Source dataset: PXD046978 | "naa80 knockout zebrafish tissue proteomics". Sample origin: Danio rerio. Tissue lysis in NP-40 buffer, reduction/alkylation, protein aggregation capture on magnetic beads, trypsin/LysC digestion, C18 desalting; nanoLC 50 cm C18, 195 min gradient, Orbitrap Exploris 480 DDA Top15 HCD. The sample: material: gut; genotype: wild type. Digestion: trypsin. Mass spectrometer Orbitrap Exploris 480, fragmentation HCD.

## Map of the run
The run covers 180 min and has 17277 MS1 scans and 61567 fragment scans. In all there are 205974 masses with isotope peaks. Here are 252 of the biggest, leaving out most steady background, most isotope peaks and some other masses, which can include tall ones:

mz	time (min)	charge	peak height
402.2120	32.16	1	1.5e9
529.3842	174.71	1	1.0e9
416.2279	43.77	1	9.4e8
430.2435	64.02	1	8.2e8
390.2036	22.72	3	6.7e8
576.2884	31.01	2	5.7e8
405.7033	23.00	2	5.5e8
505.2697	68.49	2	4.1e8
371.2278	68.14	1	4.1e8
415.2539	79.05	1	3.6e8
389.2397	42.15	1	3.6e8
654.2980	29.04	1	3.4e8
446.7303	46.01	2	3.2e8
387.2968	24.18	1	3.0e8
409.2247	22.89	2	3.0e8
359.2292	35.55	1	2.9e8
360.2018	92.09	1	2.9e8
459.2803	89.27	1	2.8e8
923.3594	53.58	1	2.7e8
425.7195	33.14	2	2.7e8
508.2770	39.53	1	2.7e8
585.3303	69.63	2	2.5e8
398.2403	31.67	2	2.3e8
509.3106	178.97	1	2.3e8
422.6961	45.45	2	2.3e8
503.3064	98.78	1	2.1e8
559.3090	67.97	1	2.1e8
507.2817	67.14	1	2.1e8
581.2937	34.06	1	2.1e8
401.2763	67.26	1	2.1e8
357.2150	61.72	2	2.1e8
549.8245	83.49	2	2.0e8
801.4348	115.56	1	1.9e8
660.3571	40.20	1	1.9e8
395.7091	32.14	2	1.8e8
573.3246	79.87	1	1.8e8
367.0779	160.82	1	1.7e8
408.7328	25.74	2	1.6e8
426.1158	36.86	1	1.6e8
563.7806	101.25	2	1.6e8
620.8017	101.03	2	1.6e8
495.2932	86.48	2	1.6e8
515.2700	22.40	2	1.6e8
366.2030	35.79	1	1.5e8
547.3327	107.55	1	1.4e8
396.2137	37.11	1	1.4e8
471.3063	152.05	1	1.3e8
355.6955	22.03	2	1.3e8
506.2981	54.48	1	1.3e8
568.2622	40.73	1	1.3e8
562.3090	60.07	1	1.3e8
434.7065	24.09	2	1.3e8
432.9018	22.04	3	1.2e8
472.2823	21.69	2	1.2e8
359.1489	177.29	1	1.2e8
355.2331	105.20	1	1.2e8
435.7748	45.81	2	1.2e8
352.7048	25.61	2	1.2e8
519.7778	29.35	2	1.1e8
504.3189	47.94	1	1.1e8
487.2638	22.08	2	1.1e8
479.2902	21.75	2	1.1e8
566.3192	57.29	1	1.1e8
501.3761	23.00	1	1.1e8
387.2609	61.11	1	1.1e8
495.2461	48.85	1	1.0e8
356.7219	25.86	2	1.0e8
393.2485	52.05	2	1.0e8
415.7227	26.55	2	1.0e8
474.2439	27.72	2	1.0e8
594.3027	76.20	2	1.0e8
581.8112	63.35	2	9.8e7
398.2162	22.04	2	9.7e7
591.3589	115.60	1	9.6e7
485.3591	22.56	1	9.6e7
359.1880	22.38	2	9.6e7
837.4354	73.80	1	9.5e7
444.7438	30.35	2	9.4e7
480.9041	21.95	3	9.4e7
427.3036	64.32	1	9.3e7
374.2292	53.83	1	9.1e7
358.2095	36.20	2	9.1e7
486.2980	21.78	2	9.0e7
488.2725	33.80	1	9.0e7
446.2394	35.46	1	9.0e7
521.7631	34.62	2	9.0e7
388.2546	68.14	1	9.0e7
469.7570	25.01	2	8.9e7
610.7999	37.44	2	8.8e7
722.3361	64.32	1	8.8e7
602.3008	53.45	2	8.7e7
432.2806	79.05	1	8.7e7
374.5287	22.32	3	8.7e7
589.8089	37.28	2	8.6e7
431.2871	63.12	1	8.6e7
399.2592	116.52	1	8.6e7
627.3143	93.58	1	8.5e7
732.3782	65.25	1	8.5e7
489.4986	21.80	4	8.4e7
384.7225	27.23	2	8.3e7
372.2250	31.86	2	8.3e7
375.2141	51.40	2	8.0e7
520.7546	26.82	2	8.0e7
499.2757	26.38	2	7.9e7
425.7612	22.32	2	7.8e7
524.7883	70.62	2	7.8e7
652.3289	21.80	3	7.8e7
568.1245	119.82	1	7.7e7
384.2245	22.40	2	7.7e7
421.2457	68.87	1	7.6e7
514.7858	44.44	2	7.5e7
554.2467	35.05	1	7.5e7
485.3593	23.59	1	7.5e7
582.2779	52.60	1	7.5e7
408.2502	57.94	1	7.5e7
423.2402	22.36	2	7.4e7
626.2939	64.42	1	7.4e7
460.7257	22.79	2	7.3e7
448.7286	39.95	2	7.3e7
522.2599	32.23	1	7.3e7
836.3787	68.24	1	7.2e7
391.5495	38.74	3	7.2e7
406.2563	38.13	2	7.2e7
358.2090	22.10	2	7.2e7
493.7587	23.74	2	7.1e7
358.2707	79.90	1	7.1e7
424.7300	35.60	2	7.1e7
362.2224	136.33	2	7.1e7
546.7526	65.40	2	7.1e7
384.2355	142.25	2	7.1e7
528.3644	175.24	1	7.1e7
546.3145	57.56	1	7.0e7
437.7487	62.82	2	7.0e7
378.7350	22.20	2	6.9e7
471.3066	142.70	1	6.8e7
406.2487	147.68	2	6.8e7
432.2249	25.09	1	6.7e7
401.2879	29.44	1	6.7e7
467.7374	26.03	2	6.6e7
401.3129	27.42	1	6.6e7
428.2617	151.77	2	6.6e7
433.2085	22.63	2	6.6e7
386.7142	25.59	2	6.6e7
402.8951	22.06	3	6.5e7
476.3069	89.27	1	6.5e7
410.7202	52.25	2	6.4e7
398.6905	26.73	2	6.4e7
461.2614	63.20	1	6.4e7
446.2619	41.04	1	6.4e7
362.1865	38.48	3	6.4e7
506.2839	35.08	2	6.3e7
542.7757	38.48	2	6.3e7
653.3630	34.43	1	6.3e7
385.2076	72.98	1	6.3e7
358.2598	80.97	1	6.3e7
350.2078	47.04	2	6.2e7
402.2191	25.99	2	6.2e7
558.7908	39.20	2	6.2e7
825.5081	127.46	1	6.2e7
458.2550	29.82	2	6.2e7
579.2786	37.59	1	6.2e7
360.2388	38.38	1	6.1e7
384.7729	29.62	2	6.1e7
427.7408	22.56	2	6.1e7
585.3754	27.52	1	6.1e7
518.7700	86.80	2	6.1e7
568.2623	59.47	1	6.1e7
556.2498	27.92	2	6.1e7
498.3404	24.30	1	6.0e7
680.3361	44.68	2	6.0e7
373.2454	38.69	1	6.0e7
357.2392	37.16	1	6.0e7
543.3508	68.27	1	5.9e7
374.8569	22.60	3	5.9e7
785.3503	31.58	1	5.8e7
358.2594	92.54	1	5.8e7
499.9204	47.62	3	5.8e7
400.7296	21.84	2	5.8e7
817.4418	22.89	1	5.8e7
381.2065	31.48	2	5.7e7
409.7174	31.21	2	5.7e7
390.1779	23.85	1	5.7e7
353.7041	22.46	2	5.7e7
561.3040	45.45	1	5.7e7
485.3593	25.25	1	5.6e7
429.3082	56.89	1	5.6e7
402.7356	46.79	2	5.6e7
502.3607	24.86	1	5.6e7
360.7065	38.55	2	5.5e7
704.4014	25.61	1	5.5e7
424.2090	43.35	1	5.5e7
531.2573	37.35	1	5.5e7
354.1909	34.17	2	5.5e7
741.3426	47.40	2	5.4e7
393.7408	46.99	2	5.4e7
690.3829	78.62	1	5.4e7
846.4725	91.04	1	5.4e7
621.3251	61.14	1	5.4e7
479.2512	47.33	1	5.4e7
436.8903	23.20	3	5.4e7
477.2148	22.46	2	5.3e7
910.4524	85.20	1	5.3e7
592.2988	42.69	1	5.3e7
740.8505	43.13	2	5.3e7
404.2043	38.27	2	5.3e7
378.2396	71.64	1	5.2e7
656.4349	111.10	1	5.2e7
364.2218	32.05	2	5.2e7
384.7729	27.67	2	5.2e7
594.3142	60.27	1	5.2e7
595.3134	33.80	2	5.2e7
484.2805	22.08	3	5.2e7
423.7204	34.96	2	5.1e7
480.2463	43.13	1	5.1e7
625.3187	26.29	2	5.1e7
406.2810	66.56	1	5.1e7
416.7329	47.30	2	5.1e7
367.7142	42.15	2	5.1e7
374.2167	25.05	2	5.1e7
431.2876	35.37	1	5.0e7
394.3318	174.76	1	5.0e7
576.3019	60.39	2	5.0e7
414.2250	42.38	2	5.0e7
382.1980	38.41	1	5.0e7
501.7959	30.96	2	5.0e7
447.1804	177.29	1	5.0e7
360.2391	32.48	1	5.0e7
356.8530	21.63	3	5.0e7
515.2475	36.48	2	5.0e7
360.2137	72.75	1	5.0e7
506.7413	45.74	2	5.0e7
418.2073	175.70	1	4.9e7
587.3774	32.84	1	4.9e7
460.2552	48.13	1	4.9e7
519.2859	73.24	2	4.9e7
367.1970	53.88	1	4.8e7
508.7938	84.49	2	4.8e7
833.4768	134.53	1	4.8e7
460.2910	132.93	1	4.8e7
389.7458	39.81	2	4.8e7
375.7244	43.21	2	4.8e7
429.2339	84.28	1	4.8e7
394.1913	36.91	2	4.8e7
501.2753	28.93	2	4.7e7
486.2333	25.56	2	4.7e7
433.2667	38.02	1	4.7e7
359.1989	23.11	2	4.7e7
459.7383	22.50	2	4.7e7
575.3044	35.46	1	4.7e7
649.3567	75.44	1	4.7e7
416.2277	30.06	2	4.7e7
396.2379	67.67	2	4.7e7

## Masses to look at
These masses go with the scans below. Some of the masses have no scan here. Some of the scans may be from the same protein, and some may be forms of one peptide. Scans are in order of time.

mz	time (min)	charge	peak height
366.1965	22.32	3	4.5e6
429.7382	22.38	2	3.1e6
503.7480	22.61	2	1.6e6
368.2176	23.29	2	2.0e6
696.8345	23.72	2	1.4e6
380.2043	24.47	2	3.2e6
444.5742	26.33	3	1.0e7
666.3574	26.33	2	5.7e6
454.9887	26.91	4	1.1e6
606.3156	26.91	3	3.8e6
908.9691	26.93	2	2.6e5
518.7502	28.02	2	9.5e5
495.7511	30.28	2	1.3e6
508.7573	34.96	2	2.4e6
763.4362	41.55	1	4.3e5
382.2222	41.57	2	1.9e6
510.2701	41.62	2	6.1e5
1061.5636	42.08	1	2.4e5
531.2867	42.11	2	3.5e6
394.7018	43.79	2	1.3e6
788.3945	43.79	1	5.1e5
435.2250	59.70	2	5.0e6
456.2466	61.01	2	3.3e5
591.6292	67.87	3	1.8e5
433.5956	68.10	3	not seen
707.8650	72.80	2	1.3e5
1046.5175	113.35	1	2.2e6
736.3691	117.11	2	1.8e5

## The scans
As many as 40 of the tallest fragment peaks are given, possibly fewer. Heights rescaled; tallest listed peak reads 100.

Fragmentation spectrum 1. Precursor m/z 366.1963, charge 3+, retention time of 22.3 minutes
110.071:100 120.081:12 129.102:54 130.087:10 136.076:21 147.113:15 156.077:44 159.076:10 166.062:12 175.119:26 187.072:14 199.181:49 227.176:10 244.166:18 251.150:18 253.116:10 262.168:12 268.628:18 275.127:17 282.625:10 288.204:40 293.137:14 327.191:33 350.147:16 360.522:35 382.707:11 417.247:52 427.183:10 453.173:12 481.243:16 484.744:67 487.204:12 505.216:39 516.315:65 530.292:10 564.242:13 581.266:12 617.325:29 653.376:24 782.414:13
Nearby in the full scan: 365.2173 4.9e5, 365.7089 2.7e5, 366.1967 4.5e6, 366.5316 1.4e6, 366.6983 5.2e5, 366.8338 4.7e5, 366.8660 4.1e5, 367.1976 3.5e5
Peptide: KGEEHVEIR 99%
Assignments: y1 +R = 175.12, y2 +I = 288.20, y3 +E = 417.25, y4 +V = 516.32, y5 +H = 653.38, y5(2+) = 327.19, y6 +E = 782.41, y8(2+) +GE = 484.74, b5 = 581.27, y6-H2O(2+) = 382.71, b4-NH3 = 427.18, b5-NH3 = 564.24, b5-NH3(2+) = 282.63, precursor-NH3(3+) = 360.52, int. GE-CO = 159.08, int. GE = 187.07, int. GEEH = 453.17, H immonium = 110.07

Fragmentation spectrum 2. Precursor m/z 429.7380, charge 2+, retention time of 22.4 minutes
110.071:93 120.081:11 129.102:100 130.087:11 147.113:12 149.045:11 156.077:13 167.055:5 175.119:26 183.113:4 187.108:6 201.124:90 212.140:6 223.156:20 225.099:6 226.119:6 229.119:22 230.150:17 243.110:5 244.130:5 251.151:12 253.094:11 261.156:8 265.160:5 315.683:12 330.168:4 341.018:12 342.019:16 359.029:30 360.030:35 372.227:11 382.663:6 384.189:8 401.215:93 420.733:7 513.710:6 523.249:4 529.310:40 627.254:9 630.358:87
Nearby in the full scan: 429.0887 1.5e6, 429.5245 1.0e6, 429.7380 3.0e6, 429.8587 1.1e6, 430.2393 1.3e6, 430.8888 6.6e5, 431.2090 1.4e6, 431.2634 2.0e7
Peptide: DLTKPER 98%
Assignments: y1 +R = 175.12, y3 +PE = 401.22, y4 +K = 529.31, y4(2+) = 265.16, y5 +T = 630.36, y5(2+) = 315.68, y6(2+) +L = 372.23, b2 +DL = 229.12, b3 +T = 330.17, y3-NH3 = 384.19, a2 = 201.12, precursor-H2O(2+) = 420.73, int. TK-H2O = 212.14, int. TK = 230.15

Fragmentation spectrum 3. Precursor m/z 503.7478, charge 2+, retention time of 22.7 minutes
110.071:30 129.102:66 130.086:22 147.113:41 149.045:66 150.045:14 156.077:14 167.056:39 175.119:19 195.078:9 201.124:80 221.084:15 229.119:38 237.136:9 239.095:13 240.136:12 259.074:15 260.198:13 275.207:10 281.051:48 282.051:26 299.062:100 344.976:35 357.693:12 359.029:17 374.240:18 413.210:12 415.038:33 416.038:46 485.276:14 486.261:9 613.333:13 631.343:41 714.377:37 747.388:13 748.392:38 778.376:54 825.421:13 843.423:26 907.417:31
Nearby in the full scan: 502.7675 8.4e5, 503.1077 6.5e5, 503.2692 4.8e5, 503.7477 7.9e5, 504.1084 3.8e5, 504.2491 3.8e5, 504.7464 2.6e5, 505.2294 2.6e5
Peptide: VEM[+15.9949]EQNLK 99%
Assignments: y1 +K = 147.11, y2 +L = 260.20, y3 +N = 374.24, y5 +EQ = 631.34, y6 +M[+15.9949] = 778.38, y7 +E = 907.42, b2 +VE = 229.12, y1-H2O = 129.10, y1-NH3 = 130.09, y4-NH3 = 485.28, y5-H2O = 613.33, y6-CH4SO = 714.38, y7-CH4SO = 843.42, a2 = 201.12

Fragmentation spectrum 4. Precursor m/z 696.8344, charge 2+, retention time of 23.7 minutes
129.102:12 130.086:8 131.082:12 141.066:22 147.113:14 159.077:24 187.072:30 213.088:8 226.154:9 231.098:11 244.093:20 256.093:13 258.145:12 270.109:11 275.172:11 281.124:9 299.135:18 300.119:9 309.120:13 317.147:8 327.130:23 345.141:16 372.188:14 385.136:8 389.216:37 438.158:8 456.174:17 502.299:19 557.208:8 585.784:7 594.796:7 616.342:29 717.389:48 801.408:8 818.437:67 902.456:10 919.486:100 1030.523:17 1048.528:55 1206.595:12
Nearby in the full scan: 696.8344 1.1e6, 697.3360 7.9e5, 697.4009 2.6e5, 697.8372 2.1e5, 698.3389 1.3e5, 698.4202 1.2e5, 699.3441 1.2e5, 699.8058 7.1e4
Peptide: ADGTETTTNLNQK 99%
Assignments: y1 +K = 147.11, y2 +Q = 275.17, y3 +N = 389.22, y4 +L = 502.30, y5 +N = 616.34, y6 +T = 717.39, y7 +T = 818.44, y8 +T = 919.49, y9 +E = 1048.53, y11 +GT = 1206.60, b2 +AD = 187.07, b3 +G = 244.09, b4 +T = 345.14, y1-H2O = 129.10, y1-NH3 = 130.09, y2-NH3 = 258.15, y3-NH3 = 372.19, y7-NH3 = 801.41, y8-NH3 = 902.46, y9-H2O = 1030.52, y11-H2O(2+) = 594.80, b4-H2O = 327.13, b5-H2O = 456.17, a2 = 159.08, a4 = 317.15, int. TE-H2O = 213.09, int. TE = 231.10

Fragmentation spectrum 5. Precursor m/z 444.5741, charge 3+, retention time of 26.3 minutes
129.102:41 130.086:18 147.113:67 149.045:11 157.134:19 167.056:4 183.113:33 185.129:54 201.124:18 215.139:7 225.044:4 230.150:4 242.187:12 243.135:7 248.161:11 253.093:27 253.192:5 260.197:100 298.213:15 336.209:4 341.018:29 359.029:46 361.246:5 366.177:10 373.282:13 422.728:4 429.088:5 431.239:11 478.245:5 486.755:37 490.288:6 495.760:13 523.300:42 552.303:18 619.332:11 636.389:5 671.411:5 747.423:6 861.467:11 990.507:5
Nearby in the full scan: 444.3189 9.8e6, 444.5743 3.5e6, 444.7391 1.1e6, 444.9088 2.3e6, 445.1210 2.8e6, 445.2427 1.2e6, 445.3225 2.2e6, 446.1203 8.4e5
Peptide: EVIENKEEITK 99%
Assignments: y1 +K = 147.11, y2 +T = 248.16, y3 +I = 361.25, y4 +E = 490.29, y5 +E = 619.33, y6 +K = 747.42, y7 +N = 861.47, y7(2+) = 431.24, y8 +E = 990.51, y8(2+) = 495.76, y9(2+) +I = 552.30, y1-H2O = 129.10, y1-NH3 = 130.09, y2-H2O = 230.15, y7-NH3(2+) = 422.73, y8-H2O(2+) = 486.76, a2 = 201.12

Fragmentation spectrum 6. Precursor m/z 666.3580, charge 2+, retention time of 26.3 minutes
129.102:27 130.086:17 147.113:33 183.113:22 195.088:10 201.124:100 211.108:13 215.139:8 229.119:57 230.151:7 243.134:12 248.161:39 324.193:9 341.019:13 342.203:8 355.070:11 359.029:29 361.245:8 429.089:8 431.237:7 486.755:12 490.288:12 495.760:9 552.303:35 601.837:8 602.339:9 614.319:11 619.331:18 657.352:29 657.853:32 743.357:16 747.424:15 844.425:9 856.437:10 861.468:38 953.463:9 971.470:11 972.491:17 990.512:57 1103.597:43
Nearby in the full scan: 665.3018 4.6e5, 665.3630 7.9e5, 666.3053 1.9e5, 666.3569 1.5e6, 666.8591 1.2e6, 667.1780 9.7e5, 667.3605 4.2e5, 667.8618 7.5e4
Same neutral mass as scan 5, at another charge and at about the same time. Shared peaks include scan 5's y4, y5, y6, y7, y7(2+), y8, y8(2+) and y9(2+).
Peptide: EVIENKEEITK 99%
Assignments: y1 +K = 147.11, y2 +T = 248.16, y3 +I = 361.25, y4 +E = 490.29, y5 +E = 619.33, y6 +K = 747.42, y7 +N = 861.47, y7(2+) = 431.24, y8 +E = 990.51, y8(2+) = 495.76, y9 +I = 1103.60, y9(2+) = 552.30, y10(2+) +V = 601.84, b2 +EV = 229.12, b3 +I = 342.20, b8 = 971.47, y1-H2O = 129.10, y1-NH3 = 130.09, y2-H2O = 230.15, y8-H2O(2+) = 486.76, b2-H2O = 211.11, b3-H2O = 324.19, b8-H2O = 953.46, a2 = 201.12, precursor-H2O(2+) = 657.35, int. IT = 215.14, int. IE = 243.13, y10(2+) iso1 = 602.34, precursor-H2O(2+) iso1 = 657.85

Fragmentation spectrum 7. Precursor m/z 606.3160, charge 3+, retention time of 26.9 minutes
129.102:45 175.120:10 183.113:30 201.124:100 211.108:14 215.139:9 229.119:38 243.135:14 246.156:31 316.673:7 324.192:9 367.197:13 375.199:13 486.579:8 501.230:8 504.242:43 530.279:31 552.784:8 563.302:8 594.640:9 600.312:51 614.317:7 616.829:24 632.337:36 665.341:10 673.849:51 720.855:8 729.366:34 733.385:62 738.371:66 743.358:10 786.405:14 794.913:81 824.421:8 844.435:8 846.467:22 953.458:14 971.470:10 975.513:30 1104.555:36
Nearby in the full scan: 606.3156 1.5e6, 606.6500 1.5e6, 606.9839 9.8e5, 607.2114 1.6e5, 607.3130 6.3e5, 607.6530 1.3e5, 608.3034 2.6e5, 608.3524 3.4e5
Relative to scan 6, this peptide measures about 485.22 Da heavier. The peaks in common include that scan's b2 and b8. Shifted by that mass: that scan's y1 to 632.34 (y5 here), y2 to 733.39 (y6 here), y3 to 846.47 (y7 here), y4 to 975.51 (y8 here), y5 to 1104.56 (y9 here).
Peptide: EVIENKEEITKEEAR 99%
Assignments: y1 +R = 175.12, y2 +A = 246.16, y3 +E = 375.20, y4 +E = 504.24, y5 +K = 632.34, y5(2+) = 316.67, y6 +T = 733.39, y6(2+) = 367.20, y7 +I = 846.47, y8 +E = 975.51, y9 +E = 1104.56, y9(2+) = 552.78, y10(2+) +K = 616.83, y11(2+) +N = 673.85, y12(2+) +E = 738.37, y13(2+) +I = 794.91, y13(3+) = 530.28, y14(3+) +V = 563.30, b2 +EV = 229.12, b8 = 971.47, y11-NH3(2+) = 665.34, y12-H2O(2+) = 729.37, b2-H2O = 211.11, b3-H2O = 324.19, b7-H2O = 824.42, b8-H2O = 953.46, a2 = 201.12, precursor-H2O(3+) = 600.31, int. IT = 215.14, int. IE = 243.14, int. ENKE = 501.23

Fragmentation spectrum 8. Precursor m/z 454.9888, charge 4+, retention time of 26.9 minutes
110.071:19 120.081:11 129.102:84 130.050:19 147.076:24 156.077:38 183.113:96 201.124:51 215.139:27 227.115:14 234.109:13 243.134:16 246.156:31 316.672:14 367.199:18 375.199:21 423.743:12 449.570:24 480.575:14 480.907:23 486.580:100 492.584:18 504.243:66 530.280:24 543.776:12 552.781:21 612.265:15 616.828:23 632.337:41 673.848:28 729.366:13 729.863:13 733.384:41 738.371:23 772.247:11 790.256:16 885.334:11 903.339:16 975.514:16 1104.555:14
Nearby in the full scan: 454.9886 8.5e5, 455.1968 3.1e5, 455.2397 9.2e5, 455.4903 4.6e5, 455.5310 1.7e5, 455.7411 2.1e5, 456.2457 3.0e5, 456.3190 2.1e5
The same neutral mass as scan 7, in a different charge state and at about the same time. Recurring here: that scan's y6(2+), y8, y9, y9(2+), y10(2+), y11(2+), y12(2+) and y13(3+).
Peptide: EVIENKEEITKEEAR 99%
Assignments: y2 +AR = 246.16, y3 +E = 375.20, y4 +E = 504.24, y5 +K = 632.34, y5(2+) = 316.67, y6 +T = 733.38, y6(2+) = 367.20, y8 +EI = 975.51, y9 +E = 1104.56, y9(2+) = 552.78, y10(2+) +K = 616.83, y11(2+) +N = 673.85, y11(3+) = 449.57, y12(2+) +E = 738.37, y12(3+) = 492.58, y13(3+) +I = 530.28, y9-H2O(2+) = 543.78, y12-H2O(2+) = 729.37, y12-NH3(2+) = 729.86, a2 = 201.12, int. IT = 215.14, int. IE = 243.13

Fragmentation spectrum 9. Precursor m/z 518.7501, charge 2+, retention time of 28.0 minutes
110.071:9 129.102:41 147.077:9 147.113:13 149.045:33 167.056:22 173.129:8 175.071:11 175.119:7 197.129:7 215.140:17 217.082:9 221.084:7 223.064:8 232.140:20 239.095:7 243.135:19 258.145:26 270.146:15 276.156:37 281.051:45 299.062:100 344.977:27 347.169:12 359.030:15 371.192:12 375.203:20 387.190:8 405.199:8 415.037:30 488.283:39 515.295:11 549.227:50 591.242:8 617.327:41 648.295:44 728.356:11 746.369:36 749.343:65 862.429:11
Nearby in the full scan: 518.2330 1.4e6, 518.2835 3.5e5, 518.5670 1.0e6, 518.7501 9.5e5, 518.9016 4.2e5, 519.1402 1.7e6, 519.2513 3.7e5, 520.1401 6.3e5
Peptide: SSLTVSDDGR 99%
Assignments: y1 +R = 175.12, y2 +G = 232.14, y3 +D = 347.17, y5 +SD = 549.23, y6 +V = 648.30, y7 +T = 749.34, y8 +L = 862.43, b2 +SS = 175.07, b3-H2O = 270.15, b4-H2O = 371.19, a2 = 147.08

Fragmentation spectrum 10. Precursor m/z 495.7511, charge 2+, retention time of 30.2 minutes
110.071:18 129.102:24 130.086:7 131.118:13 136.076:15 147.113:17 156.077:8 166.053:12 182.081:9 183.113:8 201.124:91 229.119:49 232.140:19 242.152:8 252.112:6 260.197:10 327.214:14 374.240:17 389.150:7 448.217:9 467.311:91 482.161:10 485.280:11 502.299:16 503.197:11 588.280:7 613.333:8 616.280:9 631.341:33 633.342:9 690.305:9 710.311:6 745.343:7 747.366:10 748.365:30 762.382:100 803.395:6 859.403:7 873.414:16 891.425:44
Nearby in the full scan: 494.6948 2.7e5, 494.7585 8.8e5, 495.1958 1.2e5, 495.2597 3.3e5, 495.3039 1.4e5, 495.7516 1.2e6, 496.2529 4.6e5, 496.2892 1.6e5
Relative to scan 3, the neutral mass is about 15.99 Da lighter. Shared peaks include scan 3's b2, y1, y2, y3 and y5. Moved by the same mass: that scan's y6 to 762.38, y7 to 891.43.
Peptide: VEMEQNLK 99%
Assignments: y1 +K = 147.11, y2 +L = 260.20, y3 +N = 374.24, y4 +Q = 502.30, y5 +E = 631.34, y6 +M = 762.38, y7 +E = 891.43, b2 +VE = 229.12, y1-H2O = 129.10, y1-NH3 = 130.09, y5-H2O = 613.33, y7-H2O = 873.41, a2 = 201.12, int. MEQ = 389.15

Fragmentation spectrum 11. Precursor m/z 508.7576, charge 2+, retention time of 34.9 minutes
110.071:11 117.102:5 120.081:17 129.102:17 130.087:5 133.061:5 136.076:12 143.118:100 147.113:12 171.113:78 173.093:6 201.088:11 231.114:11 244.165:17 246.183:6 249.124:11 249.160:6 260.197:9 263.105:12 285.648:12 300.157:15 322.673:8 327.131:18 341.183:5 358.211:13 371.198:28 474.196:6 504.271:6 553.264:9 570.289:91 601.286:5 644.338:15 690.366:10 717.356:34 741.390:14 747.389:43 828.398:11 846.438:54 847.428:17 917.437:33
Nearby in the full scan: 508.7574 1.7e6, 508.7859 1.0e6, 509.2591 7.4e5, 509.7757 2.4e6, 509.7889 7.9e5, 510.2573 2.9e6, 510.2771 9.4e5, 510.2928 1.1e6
Peptide: VAEFPDNPK 99%
Assignments: y1 +K = 147.11, y2 +P = 244.17, y3 +N = 358.21, y5 +PD = 570.29, y5(2+) = 285.65, y6 +F = 717.36, y8 +AE = 917.44, b2 +VA = 171.11, b3 +E = 300.16, y1-H2O = 129.10, y1-NH3 = 130.09, y3-NH3 = 341.18, y5-NH3 = 553.26, a2 = 143.12, int. AE-CO = 173.09, int. AE = 201.09, int. PDN = 327.13, int. FPDN = 474.20, F immonium = 120.08

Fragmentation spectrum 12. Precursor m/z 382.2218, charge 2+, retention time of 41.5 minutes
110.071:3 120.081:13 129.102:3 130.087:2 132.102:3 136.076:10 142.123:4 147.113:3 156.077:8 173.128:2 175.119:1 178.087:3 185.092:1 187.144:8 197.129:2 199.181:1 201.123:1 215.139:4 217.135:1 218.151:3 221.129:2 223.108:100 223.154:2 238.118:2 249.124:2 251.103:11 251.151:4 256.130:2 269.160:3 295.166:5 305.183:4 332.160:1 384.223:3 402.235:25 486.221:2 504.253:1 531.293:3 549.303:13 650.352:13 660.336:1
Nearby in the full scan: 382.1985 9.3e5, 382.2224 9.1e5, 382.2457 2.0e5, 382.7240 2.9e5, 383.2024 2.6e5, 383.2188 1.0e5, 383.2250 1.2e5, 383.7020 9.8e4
Peptide: ITFPSAK 99%
Assignments: y1 +K = 147.11, y2 +A = 218.15, y3 +S = 305.18, y4 +P = 402.24, y5 +F = 549.30, y6 +T = 650.35, b2 +IT = 215.14, y1-H2O = 129.10, y1-NH3 = 130.09, y2-NH3 = 201.12, y4-H2O = 384.22, y5-H2O = 531.29, b2-H2O = 197.13, a2 = 187.14, int. PSA-H2O = 238.12, int. PSA = 256.13, int. FPS = 332.16, F immonium = 120.08

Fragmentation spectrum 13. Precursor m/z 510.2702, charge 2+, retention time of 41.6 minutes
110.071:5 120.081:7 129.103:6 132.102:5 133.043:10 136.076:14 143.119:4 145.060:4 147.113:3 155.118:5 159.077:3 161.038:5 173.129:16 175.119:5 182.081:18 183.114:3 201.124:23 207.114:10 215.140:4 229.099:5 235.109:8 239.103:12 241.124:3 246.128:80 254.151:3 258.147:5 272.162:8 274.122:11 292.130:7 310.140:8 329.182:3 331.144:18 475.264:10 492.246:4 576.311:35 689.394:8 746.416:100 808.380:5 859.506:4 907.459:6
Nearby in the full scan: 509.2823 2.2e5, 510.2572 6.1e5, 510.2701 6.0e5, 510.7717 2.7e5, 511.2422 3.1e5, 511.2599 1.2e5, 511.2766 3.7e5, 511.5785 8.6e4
Peptide: C[+57.0215]IGITSGVGR 99%
Assignments: y1 +R = 175.12, y5 = 475.26, y6 +T = 576.31, y7 +I = 689.39, y8 +G = 746.42, y9 +I = 859.51, b2 +C[+57.0215]I = 274.12, b3 +G = 331.14, a1 = 133.04, a2 = 246.13, int. SG = 145.06, int. IT = 215.14, int. GIT-H2O = 254.15, int. GIT = 272.16

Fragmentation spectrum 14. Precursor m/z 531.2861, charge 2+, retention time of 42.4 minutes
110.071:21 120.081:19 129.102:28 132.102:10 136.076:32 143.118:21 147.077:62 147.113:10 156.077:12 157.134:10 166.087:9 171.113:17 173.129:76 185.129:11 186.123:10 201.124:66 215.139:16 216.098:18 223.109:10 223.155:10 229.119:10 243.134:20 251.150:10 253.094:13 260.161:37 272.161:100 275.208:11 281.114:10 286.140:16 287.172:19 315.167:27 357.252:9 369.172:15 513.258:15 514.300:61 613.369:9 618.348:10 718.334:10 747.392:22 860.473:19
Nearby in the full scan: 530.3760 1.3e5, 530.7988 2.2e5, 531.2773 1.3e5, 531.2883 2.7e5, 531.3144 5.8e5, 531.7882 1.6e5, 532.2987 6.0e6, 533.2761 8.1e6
Peptide: VADYVPGVNK 99%
Assignments: y1 +K = 147.11, y5 = 514.30, y6 +V = 613.37, b2 +VA = 171.11, b3 +D = 286.14, y1-H2O = 129.10, a2 = 143.12, Y immonium = 136.08

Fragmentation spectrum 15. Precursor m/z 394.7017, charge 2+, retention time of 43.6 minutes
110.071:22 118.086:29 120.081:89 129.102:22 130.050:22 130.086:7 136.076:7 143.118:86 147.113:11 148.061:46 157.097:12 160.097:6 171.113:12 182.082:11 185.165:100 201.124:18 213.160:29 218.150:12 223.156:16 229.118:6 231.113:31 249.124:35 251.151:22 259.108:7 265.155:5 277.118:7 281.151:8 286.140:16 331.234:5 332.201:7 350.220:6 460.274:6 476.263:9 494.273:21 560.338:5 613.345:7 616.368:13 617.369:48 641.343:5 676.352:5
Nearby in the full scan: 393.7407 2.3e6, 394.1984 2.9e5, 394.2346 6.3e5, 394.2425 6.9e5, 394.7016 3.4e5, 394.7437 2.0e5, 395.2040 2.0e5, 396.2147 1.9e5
Peptide: HLVSGFE 90%
Assignments: y1 +E = 148.06, b2 +HL = 251.15, b3 +V = 350.22, b5 +SG = 494.27, b6 +F = 641.34, y1-H2O = 130.05, y2-H2O = 277.12, b5-H2O = 476.26, a2 = 223.16, a6 = 613.35, H immonium = 110.07, F immonium = 120.08

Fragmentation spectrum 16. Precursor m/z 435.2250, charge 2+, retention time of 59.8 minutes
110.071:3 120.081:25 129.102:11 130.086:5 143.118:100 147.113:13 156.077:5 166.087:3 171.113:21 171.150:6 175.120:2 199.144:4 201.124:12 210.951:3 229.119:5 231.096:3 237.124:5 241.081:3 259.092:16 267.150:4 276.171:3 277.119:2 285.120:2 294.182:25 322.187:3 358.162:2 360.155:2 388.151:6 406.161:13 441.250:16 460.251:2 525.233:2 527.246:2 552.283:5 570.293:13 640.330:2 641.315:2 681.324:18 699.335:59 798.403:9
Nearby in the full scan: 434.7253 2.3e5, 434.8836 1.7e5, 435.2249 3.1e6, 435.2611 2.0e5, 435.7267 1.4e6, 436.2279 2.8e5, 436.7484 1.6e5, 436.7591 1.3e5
Peptide: AVEEFFK 99%
Assignments: y1 +K = 147.11, y2 +F = 294.18, y3 +F = 441.25, y4 +E = 570.29, y5 +E = 699.34, y6 +V = 798.40, b2 +AV = 171.11, y1-H2O = 129.10, y1-NH3 = 130.09, y2-H2O = 276.17, y4-H2O = 552.28, y5-H2O = 681.32, a2 = 143.12, int. VE-CO = 201.12, int. VE = 229.12, int. EE-CO = 231.10, int. EE-H2O = 241.08, int. EE = 259.09, int. EF = 277.12, int. VEE = 358.16, int. EEF-H2O = 388.15, int. EEF = 406.16, F immonium = 120.08

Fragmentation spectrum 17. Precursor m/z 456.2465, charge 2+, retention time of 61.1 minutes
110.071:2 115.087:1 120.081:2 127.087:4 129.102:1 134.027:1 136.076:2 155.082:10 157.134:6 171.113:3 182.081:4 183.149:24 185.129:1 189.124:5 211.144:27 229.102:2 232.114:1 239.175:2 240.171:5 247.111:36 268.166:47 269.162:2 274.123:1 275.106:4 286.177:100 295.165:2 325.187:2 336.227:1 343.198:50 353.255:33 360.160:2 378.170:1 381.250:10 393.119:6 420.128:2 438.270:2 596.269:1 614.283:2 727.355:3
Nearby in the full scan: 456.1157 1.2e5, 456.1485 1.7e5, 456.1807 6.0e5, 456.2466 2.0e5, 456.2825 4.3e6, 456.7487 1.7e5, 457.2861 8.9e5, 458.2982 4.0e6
Peptide: AILEDTHI 45%
Assignments: y2 +HI = 269.16, y5 +EDT = 614.28, y6 +L = 727.36, b2 +AI = 185.13, y5-H2O = 596.27, a2 = 157.13, H immonium = 110.07

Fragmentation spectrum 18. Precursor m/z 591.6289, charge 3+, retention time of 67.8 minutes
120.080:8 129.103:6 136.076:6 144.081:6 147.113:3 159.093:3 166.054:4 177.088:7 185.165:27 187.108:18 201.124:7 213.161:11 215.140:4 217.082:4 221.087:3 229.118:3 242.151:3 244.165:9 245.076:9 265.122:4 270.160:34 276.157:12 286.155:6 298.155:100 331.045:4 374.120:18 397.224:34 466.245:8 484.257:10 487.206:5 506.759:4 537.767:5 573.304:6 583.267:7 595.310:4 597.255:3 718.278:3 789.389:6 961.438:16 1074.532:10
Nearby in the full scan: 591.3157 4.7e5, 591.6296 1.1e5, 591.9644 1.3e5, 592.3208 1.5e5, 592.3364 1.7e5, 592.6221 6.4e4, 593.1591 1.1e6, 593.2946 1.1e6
Peptide: VIDEELLGDGHSYTPK 90%
Assignments: y1 +K = 147.11, y2 +P = 244.17, y5 +SYT = 595.31, y5(2+) = 298.16, y7 +GH = 789.39, y9 +GD = 961.44, y10 +L = 1074.53, y10(2+) = 537.77, b2 +VI = 213.16, y1-H2O = 129.10, a2 = 185.17, int. ID-CO = 201.12, int. DE-CO = 217.08, int. ID = 229.12, int. DE = 245.08, int. DEE = 374.12, int. IDEE = 487.21, Y immonium = 136.08

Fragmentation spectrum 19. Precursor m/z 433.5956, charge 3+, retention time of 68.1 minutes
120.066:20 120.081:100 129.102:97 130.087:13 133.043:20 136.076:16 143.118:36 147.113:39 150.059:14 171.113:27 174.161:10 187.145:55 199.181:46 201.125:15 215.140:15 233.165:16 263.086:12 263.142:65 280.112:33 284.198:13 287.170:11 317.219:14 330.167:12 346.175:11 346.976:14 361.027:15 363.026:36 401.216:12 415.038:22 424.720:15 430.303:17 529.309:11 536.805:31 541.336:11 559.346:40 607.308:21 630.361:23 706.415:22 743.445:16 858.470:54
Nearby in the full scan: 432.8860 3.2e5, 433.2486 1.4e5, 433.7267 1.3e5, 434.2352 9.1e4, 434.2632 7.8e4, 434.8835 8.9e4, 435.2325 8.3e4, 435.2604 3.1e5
Against scan 2, the neutral mass is about 440.30 Da heavier. Recurring here: scan 2's y3, y4 and y5.
Peptide: LITIDLTKPER 99%
Assignments: y3 +PER = 401.22, y4 +K = 529.31, y5 +T = 630.36, y6 +L = 743.45, y7 +D = 858.47, y9(2+) +TI = 536.81, a2 = 199.18

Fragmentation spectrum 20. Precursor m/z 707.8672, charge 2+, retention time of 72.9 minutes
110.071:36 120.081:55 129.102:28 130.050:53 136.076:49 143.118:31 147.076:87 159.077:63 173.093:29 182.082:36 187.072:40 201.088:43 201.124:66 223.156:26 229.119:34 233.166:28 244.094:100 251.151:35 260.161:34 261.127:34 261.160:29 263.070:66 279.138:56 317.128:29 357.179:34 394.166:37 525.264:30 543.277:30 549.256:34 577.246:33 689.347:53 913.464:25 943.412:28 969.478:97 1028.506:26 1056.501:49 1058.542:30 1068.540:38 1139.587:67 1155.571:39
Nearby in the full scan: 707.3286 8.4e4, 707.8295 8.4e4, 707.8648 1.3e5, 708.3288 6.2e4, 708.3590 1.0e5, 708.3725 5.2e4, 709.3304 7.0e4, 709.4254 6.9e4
Peptide: DAGLGAQLGKDEIQ 75%
Assignments: y1 +Q = 147.08, y2 +I = 260.16, y6 = 689.35, y10 = 1058.54, b2 +DA = 187.07, b3 +G = 244.09, b4 +L = 357.18, b12 = 1155.57, y1-NH3 = 130.05, y8-NH3 = 913.46, a2 = 159.08

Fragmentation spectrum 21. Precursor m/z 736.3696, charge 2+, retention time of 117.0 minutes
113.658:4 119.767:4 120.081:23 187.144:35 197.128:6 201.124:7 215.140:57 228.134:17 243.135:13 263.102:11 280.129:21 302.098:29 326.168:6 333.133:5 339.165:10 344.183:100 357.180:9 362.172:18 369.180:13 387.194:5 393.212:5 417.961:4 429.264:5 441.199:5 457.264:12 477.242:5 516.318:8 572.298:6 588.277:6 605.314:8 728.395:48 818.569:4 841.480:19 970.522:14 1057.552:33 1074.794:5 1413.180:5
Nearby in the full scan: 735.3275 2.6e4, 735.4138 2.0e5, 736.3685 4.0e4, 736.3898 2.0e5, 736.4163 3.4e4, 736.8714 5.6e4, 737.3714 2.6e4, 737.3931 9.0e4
Peptide: ADDLSELPDVLER 99%
Assignments: y4 = 516.32, y6 +PD = 728.40, y7 +L = 841.48, y8 +E = 970.52, y9 +S = 1057.55, b3 +ADD = 302.10

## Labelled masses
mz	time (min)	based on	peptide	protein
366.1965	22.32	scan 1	KGEEHVEIR	Inactive all-trans-retinol 13,14-reductase-like (A0AC58GWQ9)
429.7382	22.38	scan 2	DLTKPER	Prolyl endopeptidase isoform X1 (A0AC58I1G7)
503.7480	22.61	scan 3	VEM[+15.9949]EQNLK	Inactive all-trans-retinol 13,14-reductase-like (A0AC58GWQ9)
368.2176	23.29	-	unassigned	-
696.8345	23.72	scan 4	ADGTETTTNLNQK	Prolyl endopeptidase isoform X1 (A0AC58I1G7)
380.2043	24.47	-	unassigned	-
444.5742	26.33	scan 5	EVIENKEEITK	psmb4
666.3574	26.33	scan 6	EVIENKEEITK	psmb4
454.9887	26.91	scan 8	EVIENKEEITKEEAR	psmb4
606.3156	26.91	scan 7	EVIENKEEITKEEAR	psmb4
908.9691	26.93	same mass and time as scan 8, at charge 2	EVIENKEEITKEEAR	psmb4
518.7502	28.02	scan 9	SSLTVSDDGR	Prolyl endopeptidase isoform X1 (A0AC58I1G7)
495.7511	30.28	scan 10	VEMEQNLK	Inactive all-trans-retinol 13,14-reductase-like (A0AC58GWQ9)
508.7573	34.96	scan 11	VAEFPDNPK	Prolyl endopeptidase isoform X1 (A0AC58I1G7)
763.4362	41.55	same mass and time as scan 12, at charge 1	ITFPSAK	Inactive all-trans-retinol 13,14-reductase-like (A0AC58GWQ9)
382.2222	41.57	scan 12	ITFPSAK	Inactive all-trans-retinol 13,14-reductase-like (A0AC58GWQ9)
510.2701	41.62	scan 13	C[+57.0215]IGITSGVGR	slc16a10
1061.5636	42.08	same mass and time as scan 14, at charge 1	VADYVPGVNK	slc16a10
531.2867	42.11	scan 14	VADYVPGVNK	slc16a10
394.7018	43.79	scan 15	HLVSGFE	psmb4
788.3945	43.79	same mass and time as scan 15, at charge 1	HLVSGFE	psmb4
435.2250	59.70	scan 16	AVEEFFK	Inactive all-trans-retinol 13,14-reductase-like (A0AC58GWQ9)
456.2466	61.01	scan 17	AILEDTHI (only a guess)	Prolyl endopeptidase isoform X1 (A0AC58I1G7), if the peptide is right
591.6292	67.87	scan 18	VIDEELLGDGHSYTPK	psmb4
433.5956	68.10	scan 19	LITIDLTKPER	Prolyl endopeptidase isoform X1 (A0AC58I1G7)
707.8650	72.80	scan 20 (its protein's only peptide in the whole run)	DAGLGAQLGKDEIQ (uncertain)	iqgap2, if the peptide is right (rests on one peptide)
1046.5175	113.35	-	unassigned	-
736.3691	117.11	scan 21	ADDLSELPDVLER	Prolyl endopeptidase isoform X1 (A0AC58I1G7)

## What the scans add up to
- Scans 1, 3, 10, 12 and 16: 4 peptides of Inactive all-trans-retinol 13,14-reductase-like (si:ch1073-13h15.3, A0AC58GWQ9). These scans cover residues 169-176, 185-191, 331-339 and 433-439 of its 614 residues.
- Scans 2, 4, 9, 11, 19 and 21: 6 peptides of Prolyl endopeptidase isoform X1 (LOC101886774, A0AC58I1G7). These scans cover residues 157-169, 196-208, 224-232, 235-244 and 312-322 of its 707 residues. Scan 17 may belong here too.
- Scans 5, 6, 7, 8, 15 and 18: 4 peptides of Proteasome subunit beta (psmb4, A8E7N8). These scans cover residues 108-123, 189-203 and 250-256 of its 256 residues.
- Scans 13 and 14: 2 peptides of Monocarboxylate transporter 10 (slc16a10, A1L1W9). These scans cover residues 326-335 and 341-350 of its 505 residues.